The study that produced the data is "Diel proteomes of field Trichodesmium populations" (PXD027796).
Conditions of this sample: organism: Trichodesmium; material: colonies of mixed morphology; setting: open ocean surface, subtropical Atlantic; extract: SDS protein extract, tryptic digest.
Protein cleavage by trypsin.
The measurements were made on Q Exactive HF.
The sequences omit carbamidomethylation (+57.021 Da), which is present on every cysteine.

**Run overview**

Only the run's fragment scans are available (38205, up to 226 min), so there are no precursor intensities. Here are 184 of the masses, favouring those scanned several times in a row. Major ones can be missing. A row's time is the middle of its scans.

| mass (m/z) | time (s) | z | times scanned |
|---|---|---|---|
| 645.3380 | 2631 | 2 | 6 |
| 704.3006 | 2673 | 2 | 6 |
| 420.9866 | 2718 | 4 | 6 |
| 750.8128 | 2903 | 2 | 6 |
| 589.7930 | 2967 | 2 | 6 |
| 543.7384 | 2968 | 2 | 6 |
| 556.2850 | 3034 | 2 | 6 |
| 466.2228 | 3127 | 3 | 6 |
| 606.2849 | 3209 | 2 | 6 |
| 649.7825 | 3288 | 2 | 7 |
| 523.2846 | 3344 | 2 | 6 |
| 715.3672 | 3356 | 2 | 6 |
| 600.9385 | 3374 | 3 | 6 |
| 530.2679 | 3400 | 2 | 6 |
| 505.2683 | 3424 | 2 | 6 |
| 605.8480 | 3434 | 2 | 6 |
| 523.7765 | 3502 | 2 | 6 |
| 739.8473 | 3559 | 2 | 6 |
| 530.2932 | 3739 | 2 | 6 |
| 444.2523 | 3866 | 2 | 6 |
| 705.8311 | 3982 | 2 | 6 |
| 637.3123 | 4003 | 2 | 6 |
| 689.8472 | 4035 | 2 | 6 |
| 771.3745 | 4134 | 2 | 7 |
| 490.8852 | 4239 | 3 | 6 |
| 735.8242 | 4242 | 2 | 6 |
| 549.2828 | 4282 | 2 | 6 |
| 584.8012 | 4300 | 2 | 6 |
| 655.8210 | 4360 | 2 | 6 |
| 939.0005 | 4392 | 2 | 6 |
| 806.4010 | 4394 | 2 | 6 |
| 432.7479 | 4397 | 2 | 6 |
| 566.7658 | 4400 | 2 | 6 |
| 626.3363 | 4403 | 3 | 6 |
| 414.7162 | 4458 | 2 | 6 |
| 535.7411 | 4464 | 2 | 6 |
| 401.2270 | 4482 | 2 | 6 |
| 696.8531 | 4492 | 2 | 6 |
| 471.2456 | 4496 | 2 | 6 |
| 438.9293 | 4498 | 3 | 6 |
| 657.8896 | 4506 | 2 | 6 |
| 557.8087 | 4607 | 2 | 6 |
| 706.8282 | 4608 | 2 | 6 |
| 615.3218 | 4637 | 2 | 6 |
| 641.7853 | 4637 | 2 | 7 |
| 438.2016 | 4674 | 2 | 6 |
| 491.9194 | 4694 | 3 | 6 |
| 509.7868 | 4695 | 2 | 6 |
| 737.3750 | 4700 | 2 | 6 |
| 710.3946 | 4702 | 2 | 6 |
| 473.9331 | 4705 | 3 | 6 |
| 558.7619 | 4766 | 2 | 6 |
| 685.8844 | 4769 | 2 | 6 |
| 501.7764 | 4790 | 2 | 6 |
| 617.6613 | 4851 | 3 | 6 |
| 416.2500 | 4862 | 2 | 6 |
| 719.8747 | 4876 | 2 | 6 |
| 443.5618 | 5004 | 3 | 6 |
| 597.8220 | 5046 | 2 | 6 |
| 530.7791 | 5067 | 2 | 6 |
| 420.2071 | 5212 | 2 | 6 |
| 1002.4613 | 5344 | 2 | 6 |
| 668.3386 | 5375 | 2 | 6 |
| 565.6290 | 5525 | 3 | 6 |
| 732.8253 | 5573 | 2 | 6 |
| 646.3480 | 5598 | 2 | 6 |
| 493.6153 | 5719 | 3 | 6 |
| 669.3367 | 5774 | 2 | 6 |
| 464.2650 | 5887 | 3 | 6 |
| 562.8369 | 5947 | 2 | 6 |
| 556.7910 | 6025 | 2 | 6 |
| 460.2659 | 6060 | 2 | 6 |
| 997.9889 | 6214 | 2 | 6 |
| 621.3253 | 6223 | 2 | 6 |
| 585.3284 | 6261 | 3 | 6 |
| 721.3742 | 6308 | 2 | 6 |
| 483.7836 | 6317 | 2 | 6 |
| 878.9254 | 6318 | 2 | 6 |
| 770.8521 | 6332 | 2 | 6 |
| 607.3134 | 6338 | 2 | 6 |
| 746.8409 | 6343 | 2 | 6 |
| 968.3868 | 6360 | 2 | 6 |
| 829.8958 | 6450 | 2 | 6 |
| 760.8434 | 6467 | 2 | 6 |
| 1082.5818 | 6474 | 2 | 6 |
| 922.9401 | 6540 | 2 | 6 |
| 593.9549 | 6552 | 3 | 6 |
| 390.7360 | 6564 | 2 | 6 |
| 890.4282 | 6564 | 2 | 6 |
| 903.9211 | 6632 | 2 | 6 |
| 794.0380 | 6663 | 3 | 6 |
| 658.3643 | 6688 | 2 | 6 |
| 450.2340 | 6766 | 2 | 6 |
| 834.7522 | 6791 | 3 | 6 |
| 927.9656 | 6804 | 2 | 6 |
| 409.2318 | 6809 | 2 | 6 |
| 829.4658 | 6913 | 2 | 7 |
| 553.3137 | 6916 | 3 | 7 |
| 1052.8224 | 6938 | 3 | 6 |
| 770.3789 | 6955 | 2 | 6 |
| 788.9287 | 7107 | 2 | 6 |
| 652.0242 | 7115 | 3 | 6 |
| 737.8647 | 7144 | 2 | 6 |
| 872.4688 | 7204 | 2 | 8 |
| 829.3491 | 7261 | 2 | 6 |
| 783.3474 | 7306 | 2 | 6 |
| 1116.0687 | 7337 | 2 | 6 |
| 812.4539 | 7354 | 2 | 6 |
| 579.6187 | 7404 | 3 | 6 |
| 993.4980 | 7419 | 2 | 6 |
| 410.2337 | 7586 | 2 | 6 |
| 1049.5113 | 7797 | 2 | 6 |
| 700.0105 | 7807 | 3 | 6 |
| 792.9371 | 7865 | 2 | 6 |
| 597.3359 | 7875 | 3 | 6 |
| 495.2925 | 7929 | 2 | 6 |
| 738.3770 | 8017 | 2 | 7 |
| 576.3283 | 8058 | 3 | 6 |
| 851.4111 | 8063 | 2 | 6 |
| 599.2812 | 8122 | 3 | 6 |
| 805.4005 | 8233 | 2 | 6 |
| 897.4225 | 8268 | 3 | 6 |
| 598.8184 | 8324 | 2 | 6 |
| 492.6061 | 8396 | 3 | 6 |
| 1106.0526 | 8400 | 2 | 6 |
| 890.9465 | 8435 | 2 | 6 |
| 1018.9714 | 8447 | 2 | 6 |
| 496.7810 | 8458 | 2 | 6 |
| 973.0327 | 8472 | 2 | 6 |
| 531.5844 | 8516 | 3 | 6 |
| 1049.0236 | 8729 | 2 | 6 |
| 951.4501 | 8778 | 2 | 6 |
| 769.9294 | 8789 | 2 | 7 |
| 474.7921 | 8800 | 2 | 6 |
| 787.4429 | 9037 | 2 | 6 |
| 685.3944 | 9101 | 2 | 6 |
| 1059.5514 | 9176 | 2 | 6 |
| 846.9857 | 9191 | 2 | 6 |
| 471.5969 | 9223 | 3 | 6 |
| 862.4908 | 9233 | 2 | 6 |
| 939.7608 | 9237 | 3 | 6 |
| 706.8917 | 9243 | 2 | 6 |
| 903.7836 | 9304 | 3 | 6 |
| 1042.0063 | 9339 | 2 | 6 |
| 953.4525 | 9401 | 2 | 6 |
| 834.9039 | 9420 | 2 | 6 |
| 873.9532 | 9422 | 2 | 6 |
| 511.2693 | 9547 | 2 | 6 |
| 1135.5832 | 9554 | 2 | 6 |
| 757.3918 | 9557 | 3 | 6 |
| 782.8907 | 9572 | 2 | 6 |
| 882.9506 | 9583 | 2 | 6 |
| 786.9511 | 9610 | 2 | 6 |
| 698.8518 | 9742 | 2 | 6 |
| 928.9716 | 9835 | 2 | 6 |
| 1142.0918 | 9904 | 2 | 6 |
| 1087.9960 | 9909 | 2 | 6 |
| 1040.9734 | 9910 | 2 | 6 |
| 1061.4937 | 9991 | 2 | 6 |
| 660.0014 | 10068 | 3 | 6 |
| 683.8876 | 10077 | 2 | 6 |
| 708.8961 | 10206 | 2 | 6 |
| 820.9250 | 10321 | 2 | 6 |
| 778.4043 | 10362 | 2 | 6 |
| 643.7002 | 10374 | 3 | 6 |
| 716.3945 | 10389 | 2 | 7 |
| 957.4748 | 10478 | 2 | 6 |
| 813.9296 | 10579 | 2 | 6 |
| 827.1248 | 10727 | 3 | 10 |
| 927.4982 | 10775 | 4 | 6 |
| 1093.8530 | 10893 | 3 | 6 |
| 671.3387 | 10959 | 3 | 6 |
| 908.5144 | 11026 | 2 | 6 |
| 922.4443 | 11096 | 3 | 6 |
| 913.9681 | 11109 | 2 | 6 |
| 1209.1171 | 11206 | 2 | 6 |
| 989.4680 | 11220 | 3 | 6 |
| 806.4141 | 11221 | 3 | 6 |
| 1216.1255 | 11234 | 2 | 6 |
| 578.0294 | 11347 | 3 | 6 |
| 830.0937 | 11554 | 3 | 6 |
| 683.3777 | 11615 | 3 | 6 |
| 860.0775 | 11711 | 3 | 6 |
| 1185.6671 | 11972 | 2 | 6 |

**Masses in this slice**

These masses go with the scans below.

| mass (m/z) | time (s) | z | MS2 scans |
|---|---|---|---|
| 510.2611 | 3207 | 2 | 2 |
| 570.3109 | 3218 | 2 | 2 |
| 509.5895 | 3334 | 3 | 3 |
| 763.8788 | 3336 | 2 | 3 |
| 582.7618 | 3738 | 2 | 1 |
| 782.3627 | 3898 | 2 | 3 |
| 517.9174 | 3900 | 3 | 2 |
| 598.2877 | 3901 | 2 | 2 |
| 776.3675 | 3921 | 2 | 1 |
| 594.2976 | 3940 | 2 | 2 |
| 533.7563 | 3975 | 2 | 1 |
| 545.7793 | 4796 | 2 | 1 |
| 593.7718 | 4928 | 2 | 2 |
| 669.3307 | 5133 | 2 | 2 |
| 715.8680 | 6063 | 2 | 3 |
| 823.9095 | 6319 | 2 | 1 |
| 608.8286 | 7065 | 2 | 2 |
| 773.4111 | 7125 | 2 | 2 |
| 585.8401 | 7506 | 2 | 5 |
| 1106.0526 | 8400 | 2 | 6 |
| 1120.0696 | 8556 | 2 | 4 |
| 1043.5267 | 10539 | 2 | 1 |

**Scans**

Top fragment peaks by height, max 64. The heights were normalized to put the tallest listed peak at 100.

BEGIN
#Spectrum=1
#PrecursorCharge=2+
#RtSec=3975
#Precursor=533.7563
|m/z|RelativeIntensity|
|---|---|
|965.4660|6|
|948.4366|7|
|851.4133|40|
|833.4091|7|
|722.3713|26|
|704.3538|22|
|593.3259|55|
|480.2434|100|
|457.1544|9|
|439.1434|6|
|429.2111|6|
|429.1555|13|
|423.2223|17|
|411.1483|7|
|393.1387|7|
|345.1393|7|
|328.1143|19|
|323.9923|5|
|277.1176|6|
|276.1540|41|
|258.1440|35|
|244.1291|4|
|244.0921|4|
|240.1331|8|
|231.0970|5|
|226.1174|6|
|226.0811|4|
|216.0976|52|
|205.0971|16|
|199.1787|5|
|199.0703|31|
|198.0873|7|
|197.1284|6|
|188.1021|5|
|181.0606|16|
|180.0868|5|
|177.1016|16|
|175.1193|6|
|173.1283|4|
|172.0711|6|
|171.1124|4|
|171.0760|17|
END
Explained peaks:
276.1540 y2 +EK
423.2223 y3 +F
480.2434 y4 +G
593.3259 y5 +I
722.3713 y6 +E
851.4133 y7 +E
965.4660 y8 +N
216.0976 b2 +TN
345.1393 b3 +E
258.1440 y2-H2O
704.3538 y6-H2O
833.4091 y7-H2O
948.4366 y8-NH3
198.0873 b2-H2O
199.0703 b2-NH3
328.1143 b3-NH3
457.1544 b4-NH3
188.1021 a2
171.1124 internal IG
177.1016 internal GF-CO
205.0971 internal GF
226.0811 internal NE-H2O
244.0921 internal NE
277.1176 internal FE
Putative peptide: TNEEIGFEK - 0.99

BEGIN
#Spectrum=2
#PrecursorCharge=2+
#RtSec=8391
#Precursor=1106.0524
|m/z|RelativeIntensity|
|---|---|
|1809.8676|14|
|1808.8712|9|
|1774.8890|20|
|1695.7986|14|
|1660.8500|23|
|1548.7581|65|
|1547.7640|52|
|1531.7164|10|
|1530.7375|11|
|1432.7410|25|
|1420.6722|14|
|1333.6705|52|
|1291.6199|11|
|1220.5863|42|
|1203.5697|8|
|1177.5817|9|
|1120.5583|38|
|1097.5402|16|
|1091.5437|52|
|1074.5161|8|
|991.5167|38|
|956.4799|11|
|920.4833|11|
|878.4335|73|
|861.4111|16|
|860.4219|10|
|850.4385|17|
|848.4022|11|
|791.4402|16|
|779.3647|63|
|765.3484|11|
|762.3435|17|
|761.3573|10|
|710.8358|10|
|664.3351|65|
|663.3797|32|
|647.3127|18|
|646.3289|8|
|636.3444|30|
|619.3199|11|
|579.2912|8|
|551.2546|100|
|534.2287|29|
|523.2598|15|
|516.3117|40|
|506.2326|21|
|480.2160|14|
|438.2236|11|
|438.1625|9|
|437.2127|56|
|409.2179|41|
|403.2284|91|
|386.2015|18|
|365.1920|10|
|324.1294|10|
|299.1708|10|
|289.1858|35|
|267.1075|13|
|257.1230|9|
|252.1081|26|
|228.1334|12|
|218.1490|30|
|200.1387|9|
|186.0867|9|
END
Explained peaks:
218.1490 y2 +AK
289.1858 y3 +A
403.2284 y4 +N
516.3117 y5 +I
663.3797 y6 +F
791.4402 y7 +Q
920.4833 y8 +E
1091.5437 y10 +GN
1220.5863 y11 +E
1333.6705 y12 +L
1432.7410 y13 +V
1547.7640 y14 +D
1660.8500 y15 +I
1774.8890 y16 +N
956.4799 y17(2+) +H
437.2127 b4
551.2546 b5 +N
664.3351 b6 +I
779.3647 b7 +D
878.4335 b8 +V
991.5167 b9 +L
1120.5583 b10 +E
1177.5817 b11 +G
1291.6199 b12 +N
1420.6722 b13 +E
710.8358 b13(2+)
1695.7986 b15 +QF
848.4022 b15(2+)
1808.8712 b16 +I
200.1387 y2-H2O
386.2015 y4-NH3
1074.5161 y10-NH3
1203.5697 y11-NH3
534.2287 b5-NH3
647.3127 b6-NH3
761.3573 b7-H2O
762.3435 b7-NH3
860.4219 b8-H2O
861.4111 b8-NH3
409.2179 a4
523.2598 a5
636.3444 a6
850.4385 a8
1097.5402 precursor-NH3(2+)
186.0867 internal NA
228.1334 internal NI
252.1081 internal HN
257.1230 internal NAA
267.1075 internal EH
299.1708 internal INA
324.1294 internal GEH
365.1920 internal HNI
480.2160 internal HNID
1548.7581 y14 13C
1809.8676 b16 13C
Putative peptide: LGEHNIDVLEGNEQFINAAK - 0.99

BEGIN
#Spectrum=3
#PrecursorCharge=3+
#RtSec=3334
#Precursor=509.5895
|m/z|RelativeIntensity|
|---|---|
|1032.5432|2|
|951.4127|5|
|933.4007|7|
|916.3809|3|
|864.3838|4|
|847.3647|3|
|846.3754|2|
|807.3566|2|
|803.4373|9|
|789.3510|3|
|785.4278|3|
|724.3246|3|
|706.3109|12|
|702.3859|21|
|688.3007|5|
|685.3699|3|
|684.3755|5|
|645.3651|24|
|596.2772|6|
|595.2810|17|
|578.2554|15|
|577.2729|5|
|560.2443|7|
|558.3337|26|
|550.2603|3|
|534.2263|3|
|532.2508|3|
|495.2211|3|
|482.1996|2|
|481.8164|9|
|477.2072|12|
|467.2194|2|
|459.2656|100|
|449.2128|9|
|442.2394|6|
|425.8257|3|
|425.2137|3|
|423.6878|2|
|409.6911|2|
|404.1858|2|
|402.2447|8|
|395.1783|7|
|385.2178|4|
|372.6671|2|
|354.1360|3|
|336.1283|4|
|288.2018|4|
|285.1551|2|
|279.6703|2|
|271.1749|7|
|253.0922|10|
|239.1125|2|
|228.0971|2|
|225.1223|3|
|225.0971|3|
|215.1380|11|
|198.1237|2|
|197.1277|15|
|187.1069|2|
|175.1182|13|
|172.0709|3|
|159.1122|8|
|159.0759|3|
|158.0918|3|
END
Explained peaks:
175.1182 y1 +R
288.2018 y2 +L
402.2447 y3 +N
459.2656 y4 +G
558.3337 y5 +V
279.6703 y5(2+)
645.3651 y6 +S
702.3859 y7 +G
803.4373 y8 +T
1032.5432 y10 +TQ
495.2211 b4
724.3246 b6 +TQ
158.0918 y1-NH3
271.1749 y2-NH3
385.2178 y3-NH3
442.2394 y4-NH3
684.3755 y7-H2O
785.4278 y8-H2O
225.1223 b2-H2O
477.2072 b4-H2O
578.2554 b5-H2O
706.3109 b6-H2O
807.3566 b7-H2O
404.1858 b7-H2O(2+)
864.3838 b8-H2O
951.4127 b9-H2O
215.1380 a2
467.2194 a4
159.0759 internal TG
159.1122 internal SV-CO
172.0709 internal GN
187.1069 internal SV
225.0971 internal DH-CO
239.1125 internal HT
253.0922 internal DH
285.1551 internal GNL
482.1996 internal DHTQ
Putative peptide: EIDHTQTGSVGNLR - 0.99

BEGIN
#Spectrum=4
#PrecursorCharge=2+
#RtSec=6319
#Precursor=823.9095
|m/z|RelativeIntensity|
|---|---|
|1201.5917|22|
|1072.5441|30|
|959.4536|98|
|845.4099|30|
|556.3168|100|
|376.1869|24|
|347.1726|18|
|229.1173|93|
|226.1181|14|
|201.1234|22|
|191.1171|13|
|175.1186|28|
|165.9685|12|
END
Explained peaks:
175.1186 y1 +R
556.3168 y5
845.4099 y8 +SSD
959.4536 y9 +N
1072.5441 y10 +I
229.1173 b2 +VE
376.1869 b3 +F
201.1234 a2
226.1181 internal PQ
347.1726 internal FAQ
Putative peptide: VEFAQINSSDGPQVR - 0.99

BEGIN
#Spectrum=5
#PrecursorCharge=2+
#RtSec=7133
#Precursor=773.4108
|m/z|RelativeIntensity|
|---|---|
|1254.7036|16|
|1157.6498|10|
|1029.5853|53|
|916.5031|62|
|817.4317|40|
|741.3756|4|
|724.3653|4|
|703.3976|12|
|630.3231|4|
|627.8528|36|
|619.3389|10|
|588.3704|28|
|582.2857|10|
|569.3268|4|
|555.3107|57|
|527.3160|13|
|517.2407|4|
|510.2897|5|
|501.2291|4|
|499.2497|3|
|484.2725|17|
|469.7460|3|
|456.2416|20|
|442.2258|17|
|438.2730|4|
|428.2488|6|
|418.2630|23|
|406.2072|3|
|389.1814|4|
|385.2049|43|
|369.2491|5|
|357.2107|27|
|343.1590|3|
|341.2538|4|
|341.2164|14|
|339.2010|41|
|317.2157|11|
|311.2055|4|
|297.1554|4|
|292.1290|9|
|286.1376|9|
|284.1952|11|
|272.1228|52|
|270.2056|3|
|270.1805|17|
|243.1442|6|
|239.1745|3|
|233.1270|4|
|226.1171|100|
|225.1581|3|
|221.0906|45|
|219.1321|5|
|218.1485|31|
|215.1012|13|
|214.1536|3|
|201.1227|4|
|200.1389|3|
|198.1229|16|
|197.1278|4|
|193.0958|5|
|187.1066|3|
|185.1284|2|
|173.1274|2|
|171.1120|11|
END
Explained peaks:
218.1485 y2 +AK
317.2157 y3 +V
418.2630 y4 +T
588.3704 y6 +GI
703.3976 y7 +D
817.4317 y8 +N
916.5031 y9 +V
1029.5853 y10 +I
1157.6498 y11 +Q
1254.7036 y12 +P
627.8528 y12(2+)
221.0906 b2 +YG
292.1290 b3 +A
389.1814 b4 +P
517.2407 b5 +Q
630.3231 b6 +I
200.1389 y2-H2O
201.1227 y2-NH3
619.3389 y12-NH3(2+)
193.0958 a2
171.1120 internal GI
198.1229 internal PQ-CO
226.1171 internal PQ
286.1376 internal DGI
297.1554 internal APQ
339.2010 internal PQI
341.2164 internal QIV
438.2730 internal PQIV
442.2258 internal IVND
Putative peptide: YGAPQIVNDGITVAK - 0.90

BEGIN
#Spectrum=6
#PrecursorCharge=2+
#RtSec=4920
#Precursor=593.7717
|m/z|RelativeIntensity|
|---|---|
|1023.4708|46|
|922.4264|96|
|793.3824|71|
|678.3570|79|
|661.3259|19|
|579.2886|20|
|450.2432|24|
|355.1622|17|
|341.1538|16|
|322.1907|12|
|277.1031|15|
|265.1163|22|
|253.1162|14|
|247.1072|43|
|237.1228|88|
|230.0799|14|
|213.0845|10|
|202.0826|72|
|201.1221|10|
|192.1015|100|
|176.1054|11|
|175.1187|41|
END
Explained peaks:
175.1187 y1 +R
322.1907 y2 +F
450.2432 y3 +Q
579.2886 y4 +E
678.3570 y5 +V
793.3824 y6 +D
922.4264 y7 +E
1023.4708 y8 +T
265.1163 b2 +YT
661.3259 y5-NH3
247.1072 b2-H2O
237.1228 a2
Putative peptide: YTEDVEQFR - 0.99

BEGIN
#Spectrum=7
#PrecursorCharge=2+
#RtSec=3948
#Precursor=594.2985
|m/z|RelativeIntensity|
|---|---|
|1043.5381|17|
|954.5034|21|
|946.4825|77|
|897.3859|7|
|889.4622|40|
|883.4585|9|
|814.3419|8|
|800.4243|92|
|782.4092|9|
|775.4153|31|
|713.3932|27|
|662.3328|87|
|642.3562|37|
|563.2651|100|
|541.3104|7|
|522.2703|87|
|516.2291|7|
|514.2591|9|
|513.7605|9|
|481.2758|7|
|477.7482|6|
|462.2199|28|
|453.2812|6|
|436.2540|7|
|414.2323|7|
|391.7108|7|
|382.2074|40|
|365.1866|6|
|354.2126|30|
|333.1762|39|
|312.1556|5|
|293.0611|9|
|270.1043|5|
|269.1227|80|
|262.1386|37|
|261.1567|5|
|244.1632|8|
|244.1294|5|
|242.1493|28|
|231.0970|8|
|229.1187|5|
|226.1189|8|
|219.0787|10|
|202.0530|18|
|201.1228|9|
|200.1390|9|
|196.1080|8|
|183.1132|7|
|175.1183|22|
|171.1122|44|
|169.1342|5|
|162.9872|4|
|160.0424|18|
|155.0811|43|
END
Explained peaks:
262.1386 y2 +DK
333.1762 y3 +A
462.2199 y4 +E
563.2651 y5 +T
662.3328 y6 +V
775.4153 y7 +L
889.4622 y8 +N
946.4825 y9 +G
1043.5381 y10 +P
522.2703 y10(2+)
244.1294 y2-H2O
513.7605 y10-NH3(2+)
155.0811 internal PG
183.1132 internal VT-H2O
201.1228 internal VT
231.0970 internal TE
269.1227 internal PGN
382.2074 internal PGNL
481.2758 internal PGNLV
514.2591 y10-NH3(2+) 13C
Putative peptide: GSPGNLVTEADK - 0.99

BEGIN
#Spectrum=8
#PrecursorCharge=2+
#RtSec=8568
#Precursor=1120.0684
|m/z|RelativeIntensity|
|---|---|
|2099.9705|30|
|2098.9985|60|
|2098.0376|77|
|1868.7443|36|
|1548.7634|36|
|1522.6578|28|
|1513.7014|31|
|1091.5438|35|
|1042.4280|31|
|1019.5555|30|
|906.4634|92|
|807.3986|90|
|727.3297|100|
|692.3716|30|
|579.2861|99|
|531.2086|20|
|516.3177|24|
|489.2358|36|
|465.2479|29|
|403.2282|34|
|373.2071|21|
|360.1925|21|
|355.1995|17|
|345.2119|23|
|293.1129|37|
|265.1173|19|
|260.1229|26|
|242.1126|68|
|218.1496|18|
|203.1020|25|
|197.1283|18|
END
Explained peaks: no assignments
Putative peptide: none found

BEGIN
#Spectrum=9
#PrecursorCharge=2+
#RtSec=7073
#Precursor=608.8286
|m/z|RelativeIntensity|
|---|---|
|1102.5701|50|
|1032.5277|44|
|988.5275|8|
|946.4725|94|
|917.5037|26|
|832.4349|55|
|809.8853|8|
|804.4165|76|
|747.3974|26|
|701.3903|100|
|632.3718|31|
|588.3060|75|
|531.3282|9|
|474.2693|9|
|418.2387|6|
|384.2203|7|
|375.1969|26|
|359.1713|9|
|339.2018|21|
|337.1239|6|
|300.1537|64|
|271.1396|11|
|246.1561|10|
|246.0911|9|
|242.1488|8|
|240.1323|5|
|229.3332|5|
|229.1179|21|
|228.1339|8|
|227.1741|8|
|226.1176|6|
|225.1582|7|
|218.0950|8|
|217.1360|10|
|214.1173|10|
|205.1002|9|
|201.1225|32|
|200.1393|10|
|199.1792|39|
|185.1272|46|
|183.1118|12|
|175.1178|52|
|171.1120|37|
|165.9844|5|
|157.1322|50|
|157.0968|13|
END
Explained peaks:
175.1178 y1 +R
246.1561 y2 +A
418.2387 y4 +TA
531.3282 y5 +I
632.3718 y6 +T
747.3974 y7 +D
804.4165 y8 +G
917.5037 y9 +L
1032.5277 y10 +D
185.1272 b2 +AL
300.1537 b3 +D
157.1322 a2
Putative peptide: ALDLGDTITAAR - 0.99

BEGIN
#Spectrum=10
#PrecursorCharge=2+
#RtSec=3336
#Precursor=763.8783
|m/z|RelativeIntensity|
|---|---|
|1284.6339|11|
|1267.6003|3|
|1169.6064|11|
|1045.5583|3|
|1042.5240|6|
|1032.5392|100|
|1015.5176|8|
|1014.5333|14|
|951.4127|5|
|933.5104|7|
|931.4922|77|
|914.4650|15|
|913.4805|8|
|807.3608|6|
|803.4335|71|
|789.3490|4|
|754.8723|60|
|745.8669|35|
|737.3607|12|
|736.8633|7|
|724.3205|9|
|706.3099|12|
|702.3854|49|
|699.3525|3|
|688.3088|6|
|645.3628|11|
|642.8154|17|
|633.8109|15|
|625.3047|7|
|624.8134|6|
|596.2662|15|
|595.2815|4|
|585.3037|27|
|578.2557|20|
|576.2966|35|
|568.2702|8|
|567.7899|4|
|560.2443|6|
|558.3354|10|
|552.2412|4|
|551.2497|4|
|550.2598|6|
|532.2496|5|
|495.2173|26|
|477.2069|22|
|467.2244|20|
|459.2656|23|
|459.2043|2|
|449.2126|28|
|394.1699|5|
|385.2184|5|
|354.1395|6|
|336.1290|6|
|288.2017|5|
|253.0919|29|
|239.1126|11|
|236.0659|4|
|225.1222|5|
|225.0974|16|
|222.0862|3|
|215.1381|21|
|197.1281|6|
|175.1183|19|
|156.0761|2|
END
The same neutral mass as scan 3, in a different charge state and at about the same time. Shared peaks include that scan's y1, y2, y4, y5, y6, y7, y8 and y10.
Explained peaks:
175.1183 y1 +R
288.2017 y2 +L
459.2656 y4 +GN
558.3354 y5 +V
645.3628 y6 +S
702.3854 y7 +G
803.4335 y8 +T
931.4922 y9 +Q
1032.5392 y10 +T
1169.6064 y11 +H
585.3037 y11(2+)
1284.6339 y12 +D
642.8154 y12(2+)
699.3525 y13(2+) +I
495.2173 b4
596.2662 b5 +T
724.3205 b6 +Q
385.2184 y3-NH3
913.4805 y9-H2O
914.4650 y9-NH3
1014.5333 y10-H2O
1015.5176 y10-NH3
576.2966 y11-H2O(2+)
1267.6003 y12-NH3
633.8109 y12-H2O(2+)
225.1222 b2-H2O
477.2069 b4-H2O
578.2557 b5-H2O
706.3099 b6-H2O
807.3608 b7-H2O
951.4127 b9-H2O
215.1381 a2
467.2244 a4
568.2702 a5
754.8723 precursor-H2O(2+)
225.0974 internal DH-CO
239.1126 internal HT
253.0919 internal DH
336.1290 internal DHT-H2O
354.1395 internal DHT
Putative peptide: EIDHTQTGSVGNLR - 0.99

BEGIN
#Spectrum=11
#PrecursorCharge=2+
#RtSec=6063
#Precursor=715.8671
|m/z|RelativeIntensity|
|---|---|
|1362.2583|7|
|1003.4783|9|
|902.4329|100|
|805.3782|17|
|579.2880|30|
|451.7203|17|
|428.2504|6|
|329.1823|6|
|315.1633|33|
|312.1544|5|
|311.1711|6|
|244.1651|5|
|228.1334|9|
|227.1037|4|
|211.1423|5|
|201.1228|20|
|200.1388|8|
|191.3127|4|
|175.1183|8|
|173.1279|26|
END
Explained peaks:
175.1183 y1 +R
579.2880 y5
805.3782 y7 +PE
902.4329 y8 +P
451.7203 y8(2+)
1003.4783 y9 +T
201.1228 b2 +TV
315.1633 b3 +N
428.2504 b4 +L
173.1279 a2
200.1388 internal NL-CO
227.1037 internal PE
228.1334 internal NL
311.1711 internal NLT-H2O
329.1823 internal NLT
Putative peptide: TVNLTPPEPGSYR - 0.99

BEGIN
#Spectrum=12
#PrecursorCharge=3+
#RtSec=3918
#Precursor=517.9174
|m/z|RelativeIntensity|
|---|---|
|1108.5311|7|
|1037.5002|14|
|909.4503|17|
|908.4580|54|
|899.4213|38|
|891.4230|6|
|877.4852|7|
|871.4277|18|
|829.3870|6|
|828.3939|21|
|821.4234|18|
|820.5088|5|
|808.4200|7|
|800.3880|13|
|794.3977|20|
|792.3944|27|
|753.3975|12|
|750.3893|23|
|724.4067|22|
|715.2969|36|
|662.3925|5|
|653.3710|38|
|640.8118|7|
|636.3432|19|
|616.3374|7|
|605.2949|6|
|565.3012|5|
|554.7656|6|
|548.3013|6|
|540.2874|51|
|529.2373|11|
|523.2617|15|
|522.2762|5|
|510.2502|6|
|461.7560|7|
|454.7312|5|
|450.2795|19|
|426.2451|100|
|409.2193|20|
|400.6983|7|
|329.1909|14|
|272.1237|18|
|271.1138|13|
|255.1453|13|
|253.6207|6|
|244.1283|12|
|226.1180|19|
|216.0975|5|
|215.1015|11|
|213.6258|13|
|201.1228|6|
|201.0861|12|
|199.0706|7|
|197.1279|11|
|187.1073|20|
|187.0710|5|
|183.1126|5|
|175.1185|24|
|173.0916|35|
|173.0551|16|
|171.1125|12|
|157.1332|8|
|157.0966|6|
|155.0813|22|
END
Explained peaks:
450.2795 y3 +RFK
565.3012 y4 +D
636.3432 y5 +A
750.3893 y6 +N
821.4234 y7 +A
908.4580 y8 +S
454.7312 y8(2+)
1037.5002 y9 +E
1108.5311 y10 +A
554.7656 y10(2+)
605.2949 y11(2+) +T
640.8118 y12(2+) +A
173.0551 b2 +GD
272.1237 b3 +V
891.4230 y8-NH3
510.2502 y9-H2O(2+)
244.1283 a3
Putative peptide: GDVATAESANADRFK - 0.99

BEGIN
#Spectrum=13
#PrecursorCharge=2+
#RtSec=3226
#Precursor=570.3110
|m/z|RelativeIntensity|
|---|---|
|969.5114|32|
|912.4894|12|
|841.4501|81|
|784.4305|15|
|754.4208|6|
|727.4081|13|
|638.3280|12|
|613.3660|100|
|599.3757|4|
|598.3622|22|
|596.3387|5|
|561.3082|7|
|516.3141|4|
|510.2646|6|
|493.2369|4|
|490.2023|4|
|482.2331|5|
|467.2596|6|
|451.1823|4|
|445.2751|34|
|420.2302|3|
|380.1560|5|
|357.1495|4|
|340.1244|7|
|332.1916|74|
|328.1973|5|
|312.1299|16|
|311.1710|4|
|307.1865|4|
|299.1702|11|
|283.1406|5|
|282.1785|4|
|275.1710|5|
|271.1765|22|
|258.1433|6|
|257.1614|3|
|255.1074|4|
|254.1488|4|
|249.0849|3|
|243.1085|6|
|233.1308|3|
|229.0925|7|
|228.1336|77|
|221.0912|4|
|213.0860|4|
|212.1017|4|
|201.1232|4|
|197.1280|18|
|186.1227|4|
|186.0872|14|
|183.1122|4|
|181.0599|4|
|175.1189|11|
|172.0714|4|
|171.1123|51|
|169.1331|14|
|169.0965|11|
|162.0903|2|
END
Explained peaks:
275.1710 y2 +QK
332.1916 y3 +G
445.2751 y4 +I
516.3141 y5 +A
613.3660 y6 +P
307.1865 y6(2+)
727.4081 y7 +N
784.4305 y8 +G
841.4501 y9 +G
912.4894 y10 +A
969.5114 y11 +G
171.1123 b2 +GL
228.1336 b3 +G
299.1702 b4 +A
257.1614 y2-H2O
258.1433 y2-NH3
596.3387 y6-NH3
271.1765 a4
561.3082 precursor-H2O(2+)
169.0965 internal PA
172.0714 internal GN
186.0872 internal GQ
212.1017 internal NP
229.0925 internal GGN
243.1085 internal GAGG
282.1785 internal PAI
283.1406 internal NPA
467.2596 internal PAIGQ
Putative peptide: GLGAGGNPAIGQK - 0.99

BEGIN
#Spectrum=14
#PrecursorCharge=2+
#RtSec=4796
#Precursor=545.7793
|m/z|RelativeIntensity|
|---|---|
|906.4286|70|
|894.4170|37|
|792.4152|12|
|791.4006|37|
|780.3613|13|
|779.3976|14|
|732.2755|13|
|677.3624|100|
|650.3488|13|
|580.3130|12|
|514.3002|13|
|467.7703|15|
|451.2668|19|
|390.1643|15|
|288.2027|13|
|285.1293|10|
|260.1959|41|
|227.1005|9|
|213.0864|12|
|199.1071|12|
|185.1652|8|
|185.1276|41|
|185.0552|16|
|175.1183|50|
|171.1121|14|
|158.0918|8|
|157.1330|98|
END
Explained peaks:
175.1183 y1 +R
288.2027 y2 +I
451.2668 y3 +Y
580.3130 y4 +E
677.3624 y5 +P
791.4006 y6 +N
906.4286 y7 +D
185.1276 b2 +AL
158.0918 y1-NH3
157.1330 a2
199.1071 internal PE-CO
227.1005 internal PE
390.1643 internal PEY
Putative peptide: ALDNPEYIR - 0.99

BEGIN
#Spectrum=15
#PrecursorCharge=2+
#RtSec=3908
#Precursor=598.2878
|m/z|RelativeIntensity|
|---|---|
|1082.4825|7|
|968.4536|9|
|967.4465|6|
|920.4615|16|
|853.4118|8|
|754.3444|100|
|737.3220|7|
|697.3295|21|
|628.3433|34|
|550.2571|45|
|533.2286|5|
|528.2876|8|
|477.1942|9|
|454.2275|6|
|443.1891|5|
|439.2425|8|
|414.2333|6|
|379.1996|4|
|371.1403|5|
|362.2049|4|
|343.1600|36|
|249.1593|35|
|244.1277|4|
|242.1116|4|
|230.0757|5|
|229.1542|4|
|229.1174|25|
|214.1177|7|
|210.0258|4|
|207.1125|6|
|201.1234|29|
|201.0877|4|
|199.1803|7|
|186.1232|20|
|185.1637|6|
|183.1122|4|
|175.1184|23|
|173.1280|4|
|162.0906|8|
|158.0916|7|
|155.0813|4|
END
Explained peaks:
175.1184 y1 +R
550.2571 y6
697.3295 y7 +F
754.3444 y8 +G
853.4118 y9 +V
1082.4825 y11 +DN
229.1174 b2 +ID
343.1600 b3 +N
158.0916 y1-NH3
533.2286 y6-NH3
737.3220 y8-NH3
201.1234 a2
186.1232 internal NV-CO
214.1177 internal NV
230.0757 internal DN
Putative peptide: IDNVGFGSGSSR - 0.99

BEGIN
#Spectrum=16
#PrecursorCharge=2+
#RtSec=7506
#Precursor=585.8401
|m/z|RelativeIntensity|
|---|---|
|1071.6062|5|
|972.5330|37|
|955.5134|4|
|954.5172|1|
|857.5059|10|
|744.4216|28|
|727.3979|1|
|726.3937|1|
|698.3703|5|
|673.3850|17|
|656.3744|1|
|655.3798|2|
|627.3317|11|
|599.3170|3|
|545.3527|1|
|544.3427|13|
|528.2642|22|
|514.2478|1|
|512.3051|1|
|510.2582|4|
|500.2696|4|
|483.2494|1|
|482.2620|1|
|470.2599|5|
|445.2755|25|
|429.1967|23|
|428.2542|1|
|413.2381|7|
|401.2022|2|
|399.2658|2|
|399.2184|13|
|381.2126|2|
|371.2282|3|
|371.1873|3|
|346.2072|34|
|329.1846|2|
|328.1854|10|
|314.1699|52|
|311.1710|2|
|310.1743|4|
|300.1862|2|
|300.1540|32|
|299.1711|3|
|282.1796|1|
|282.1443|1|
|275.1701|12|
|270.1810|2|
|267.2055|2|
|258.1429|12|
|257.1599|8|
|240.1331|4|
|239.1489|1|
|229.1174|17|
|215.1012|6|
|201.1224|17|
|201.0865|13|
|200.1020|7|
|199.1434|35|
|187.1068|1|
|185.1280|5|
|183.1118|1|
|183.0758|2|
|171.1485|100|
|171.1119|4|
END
Explained peaks:
275.1701 y2 +QK
346.2072 y3 +A
445.2755 y4 +V
544.3427 y5 +V
673.3850 y6 +E
744.4216 y7 +A
857.5059 y8 +L
972.5330 y9 +D
1071.6062 y10 +V
199.1434 b2 +VV
314.1699 b3 +D
627.3317 b6 +LAE
726.3937 b7 +V
257.1599 y2-H2O
258.1429 y2-NH3
329.1846 y3-NH3
655.3798 y6-H2O
727.3979 y7-NH3
954.5172 y9-H2O
955.5134 y9-NH3
171.1485 a2
171.1119 internal VA
183.0758 internal AE-H2O
185.1280 internal LA
187.1068 internal VD-CO
200.1020 internal AQ
201.0865 internal AE
201.1224 internal DL-CO
215.1012 internal VD
229.1174 internal DL
270.1810 internal VVA
299.1711 internal VAQ
300.1540 internal DLA
328.1854 internal VDL
413.2381 internal LAEV
429.1967 internal DLAE
Putative peptide: VVDLAEVVAQK - 0.99

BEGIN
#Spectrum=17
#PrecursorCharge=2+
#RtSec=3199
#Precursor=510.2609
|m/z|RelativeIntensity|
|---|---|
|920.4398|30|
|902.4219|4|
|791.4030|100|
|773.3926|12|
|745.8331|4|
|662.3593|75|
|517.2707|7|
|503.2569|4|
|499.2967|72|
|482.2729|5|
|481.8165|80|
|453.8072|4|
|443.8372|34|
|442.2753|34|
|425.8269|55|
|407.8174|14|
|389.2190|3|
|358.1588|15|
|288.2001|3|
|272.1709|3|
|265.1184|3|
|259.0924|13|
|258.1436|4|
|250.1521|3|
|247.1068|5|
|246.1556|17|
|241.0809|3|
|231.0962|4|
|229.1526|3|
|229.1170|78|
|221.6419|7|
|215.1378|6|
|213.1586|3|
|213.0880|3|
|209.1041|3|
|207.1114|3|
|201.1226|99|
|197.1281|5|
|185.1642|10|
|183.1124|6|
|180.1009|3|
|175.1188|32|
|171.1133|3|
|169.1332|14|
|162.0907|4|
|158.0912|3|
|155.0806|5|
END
Explained peaks:
175.1188 y1 +R
246.1556 y2 +A
442.2753 y4 +PV
221.6419 y4(2+)
499.2967 y5 +G
250.1521 y5(2+)
662.3593 y6 +Y
791.4030 y7 +E
920.4398 y8 +E
229.1170 b2 +VE
358.1588 b3 +E
158.0912 y1-NH3
482.2729 y5-NH3
773.3926 y7-H2O
201.1226 a2
155.0806 internal GP
169.1332 internal PV-CO
171.1133 internal VA
197.1281 internal PV
231.0962 internal EE-CO
241.0809 internal EE-H2O
259.0924 internal EE
Putative peptide: VEEYGPVAR - 0.99

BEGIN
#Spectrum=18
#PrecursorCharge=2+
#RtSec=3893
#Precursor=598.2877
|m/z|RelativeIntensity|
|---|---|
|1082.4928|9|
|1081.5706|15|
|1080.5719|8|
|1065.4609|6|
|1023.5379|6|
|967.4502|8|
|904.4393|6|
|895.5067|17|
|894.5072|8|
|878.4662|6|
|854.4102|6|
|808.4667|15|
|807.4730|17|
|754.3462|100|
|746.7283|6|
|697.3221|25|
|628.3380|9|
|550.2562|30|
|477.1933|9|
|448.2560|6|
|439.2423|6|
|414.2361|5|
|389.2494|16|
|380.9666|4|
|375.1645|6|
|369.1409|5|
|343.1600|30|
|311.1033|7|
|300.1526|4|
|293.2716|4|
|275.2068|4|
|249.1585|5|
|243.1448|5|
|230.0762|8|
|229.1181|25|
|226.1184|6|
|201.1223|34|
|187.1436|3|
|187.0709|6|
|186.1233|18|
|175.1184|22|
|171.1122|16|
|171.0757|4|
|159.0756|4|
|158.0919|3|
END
Same precursor as scan 15 and at about the same time. The peaks in common include that scan's b2, b3, y1, y6, y7, y8 and y11.
Explained peaks:
175.1184 y1 +R
550.2562 y6
697.3221 y7 +F
754.3462 y8 +G
967.4502 y10 +NV
1082.4928 y11 +D
229.1181 b2 +ID
343.1600 b3 +N
158.0919 y1-NH3
1065.4609 y11-NH3
201.1223 a2
230.0762 internal DN
Putative peptide: IDNVGFGSGSSR - 0.99

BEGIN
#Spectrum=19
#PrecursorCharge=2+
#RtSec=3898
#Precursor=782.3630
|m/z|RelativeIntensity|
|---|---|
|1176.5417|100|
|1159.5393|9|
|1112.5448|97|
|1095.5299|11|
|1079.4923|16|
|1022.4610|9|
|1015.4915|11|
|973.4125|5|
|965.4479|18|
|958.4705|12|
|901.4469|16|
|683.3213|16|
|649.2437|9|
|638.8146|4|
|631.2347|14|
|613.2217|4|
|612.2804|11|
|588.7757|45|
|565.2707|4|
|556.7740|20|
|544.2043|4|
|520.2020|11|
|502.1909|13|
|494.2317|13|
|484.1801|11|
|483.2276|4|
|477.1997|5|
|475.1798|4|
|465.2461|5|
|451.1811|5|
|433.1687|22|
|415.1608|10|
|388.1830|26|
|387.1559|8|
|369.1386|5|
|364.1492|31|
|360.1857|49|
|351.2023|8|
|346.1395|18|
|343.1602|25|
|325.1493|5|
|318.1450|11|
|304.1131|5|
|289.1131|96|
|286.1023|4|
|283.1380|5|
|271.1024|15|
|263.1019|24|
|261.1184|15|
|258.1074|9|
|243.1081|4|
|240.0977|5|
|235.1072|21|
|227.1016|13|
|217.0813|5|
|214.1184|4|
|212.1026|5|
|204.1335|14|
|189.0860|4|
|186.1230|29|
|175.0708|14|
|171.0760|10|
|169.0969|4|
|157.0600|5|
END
Explained peaks:
204.1335 y2 +GK
351.2023 y3 +F
465.2461 y4 +N
612.2804 y5 +M[Oxidation]
683.3213 y6 +A
965.4479 y9 +PGQ
483.2276 y9(2+)
1022.4610 y10 +G
1079.4923 y11 +G
1176.5417 y12 +P
588.7757 y12(2+)
175.0708 b2 +SS
289.1131 b3 +N
388.1830 b4 +V
186.1230 y2-H2O
901.4469 y9-CH4SO
958.4705 y10-CH4SO
1015.4915 y11-CH4SO
1112.5448 y12-CH4SO
556.7740 y12-CH4SO(2+)
157.0600 b2-H2O
271.1024 b3-H2O
261.1184 a3
360.1857 a4
212.1026 internal PGG
214.1184 internal NV
283.1380 internal PGQ
494.2317 internal PGGPGQ
Putative peptide: SSNVPGGPGQAM[Oxidation]NFGK - 0.99

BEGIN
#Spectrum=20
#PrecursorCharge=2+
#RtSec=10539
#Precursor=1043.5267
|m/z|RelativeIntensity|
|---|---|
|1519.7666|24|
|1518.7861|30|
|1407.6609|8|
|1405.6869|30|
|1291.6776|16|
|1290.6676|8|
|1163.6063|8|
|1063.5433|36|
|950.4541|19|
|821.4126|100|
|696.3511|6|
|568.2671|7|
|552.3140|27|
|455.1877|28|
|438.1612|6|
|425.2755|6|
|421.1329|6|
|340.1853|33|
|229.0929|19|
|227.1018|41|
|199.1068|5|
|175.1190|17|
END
Explained peaks:
175.1190 y1 +R
552.3140 y4 +YTL
821.4126 y7 +PGD
950.4541 y8 +E
1063.5433 y9 +L
1290.6676 y11 +QV
1405.6869 y12 +D
1518.7861 y13 +I
229.0929 b2 +NN
455.1877 b4 +PE
568.2671 b5 +I
438.1612 b4-NH3
199.1068 internal PE-CO
227.1018 internal PE
340.1853 internal PEI
696.3511 internal PEIIDQ
Putative peptide: NNPEIIDQVLEPGDYTLR - 0.99

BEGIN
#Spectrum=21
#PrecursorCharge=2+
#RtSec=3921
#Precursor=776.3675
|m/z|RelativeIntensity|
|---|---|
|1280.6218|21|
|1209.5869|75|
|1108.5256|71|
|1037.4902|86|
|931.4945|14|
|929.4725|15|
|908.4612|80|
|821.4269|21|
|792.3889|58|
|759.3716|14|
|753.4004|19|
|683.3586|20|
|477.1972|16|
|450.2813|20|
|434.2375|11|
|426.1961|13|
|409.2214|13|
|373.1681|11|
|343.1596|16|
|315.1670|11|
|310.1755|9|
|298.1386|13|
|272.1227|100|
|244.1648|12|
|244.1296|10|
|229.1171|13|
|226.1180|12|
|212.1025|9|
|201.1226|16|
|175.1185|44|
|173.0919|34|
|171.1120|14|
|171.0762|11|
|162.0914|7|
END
The same neutral mass as scan 12, in a different charge state and at about the same time. Recurring here: scan 12's b3, y3, y7, y8, y9 and y10.
Explained peaks:
450.2813 y3 +RFK
821.4269 y7
908.4612 y8 +S
1037.4902 y9 +E
1108.5256 y10 +A
1209.5869 y11 +T
1280.6218 y12 +A
272.1227 b3 +GDV
343.1596 b4 +A
426.1961 b5-H2O
244.1296 a3
315.1670 a4
171.1120 internal VA
173.0919 internal AT
373.1681 internal ATAE
Putative peptide: GDVATAESANADRFK - 0.90

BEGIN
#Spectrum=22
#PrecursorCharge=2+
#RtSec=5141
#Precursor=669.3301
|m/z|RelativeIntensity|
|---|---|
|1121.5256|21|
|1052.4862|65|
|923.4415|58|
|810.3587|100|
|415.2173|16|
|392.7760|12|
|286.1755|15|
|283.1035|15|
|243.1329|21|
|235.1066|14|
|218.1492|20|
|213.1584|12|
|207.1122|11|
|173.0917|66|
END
Explained peaks:
218.1492 y2 +AK
810.3587 y7
923.4415 y8 +L
1052.4862 y9 +E
173.0917 b2 +TA
286.1755 b3 +I
415.2173 b4 +E
243.1329 internal IE
Putative peptide: TAIELPENTEAK, carrying a sodium ion in place of a proton (+21.982 Da) at an undetermined site - 0.40

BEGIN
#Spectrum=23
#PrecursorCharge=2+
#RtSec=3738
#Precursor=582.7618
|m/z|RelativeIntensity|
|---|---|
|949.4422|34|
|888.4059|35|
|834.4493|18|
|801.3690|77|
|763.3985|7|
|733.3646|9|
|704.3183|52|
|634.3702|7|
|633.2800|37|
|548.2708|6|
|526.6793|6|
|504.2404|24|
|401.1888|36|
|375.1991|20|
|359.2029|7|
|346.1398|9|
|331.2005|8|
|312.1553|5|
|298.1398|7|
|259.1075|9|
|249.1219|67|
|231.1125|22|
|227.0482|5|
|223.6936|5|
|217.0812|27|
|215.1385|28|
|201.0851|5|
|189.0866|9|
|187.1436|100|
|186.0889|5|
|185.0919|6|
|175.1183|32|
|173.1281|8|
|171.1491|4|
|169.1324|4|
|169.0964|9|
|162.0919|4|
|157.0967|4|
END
Explained peaks:
175.1183 y1 +R
375.1991 y3 +AE
504.2404 y4 +E
633.2800 y5 +E
704.3183 y6 +A
801.3690 y7 +P
401.1888 y7(2+)
888.4059 y8 +S
259.1075 b2-H2O
346.1398 b3-H2O
249.1219 a2
157.0967 internal SP-CO
169.0964 internal PA
185.0919 internal SP
201.0851 internal AE
298.1398 internal PAE
Putative peptide: EFSPAEEAER - 0.99

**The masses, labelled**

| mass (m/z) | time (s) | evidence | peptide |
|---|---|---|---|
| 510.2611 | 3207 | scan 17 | VEEYGPVAR |
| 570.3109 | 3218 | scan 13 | GLGAGGNPAIGQK |
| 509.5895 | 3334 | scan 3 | EIDHTQTGSVGNLR |
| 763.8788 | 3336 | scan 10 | EIDHTQTGSVGNLR |
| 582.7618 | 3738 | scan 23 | EFSPAEEAER |
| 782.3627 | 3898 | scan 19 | SSNVPGGPGQAM[Oxidation]NFGK |
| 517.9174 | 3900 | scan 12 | GDVATAESANADRFK |
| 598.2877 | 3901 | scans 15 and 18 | IDNVGFGSGSSR |
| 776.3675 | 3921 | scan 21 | GDVATAESANADRFK |
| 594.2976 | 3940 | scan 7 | GSPGNLVTEADK |
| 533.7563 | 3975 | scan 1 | TNEEIGFEK |
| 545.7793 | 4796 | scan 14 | ALDNPEYIR |
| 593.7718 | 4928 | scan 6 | YTEDVEQFR |
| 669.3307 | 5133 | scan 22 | TAIELPENTEAK with a sodium ion in place of a proton (+21.982 Da) (unlocalised) (only a guess) |
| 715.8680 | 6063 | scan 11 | TVNLTPPEPGSYR |
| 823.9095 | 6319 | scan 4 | VEFAQINSSDGPQVR |
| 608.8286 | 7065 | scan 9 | ALDLGDTITAAR |
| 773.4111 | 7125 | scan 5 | YGAPQIVNDGITVAK |
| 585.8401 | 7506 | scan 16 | VVDLAEVVAQK |
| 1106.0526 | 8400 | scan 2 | LGEHNIDVLEGNEQFINAAK |
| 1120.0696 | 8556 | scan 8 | unlabelled |
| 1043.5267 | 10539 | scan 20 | NNPEIIDQVLEPGDYTLR |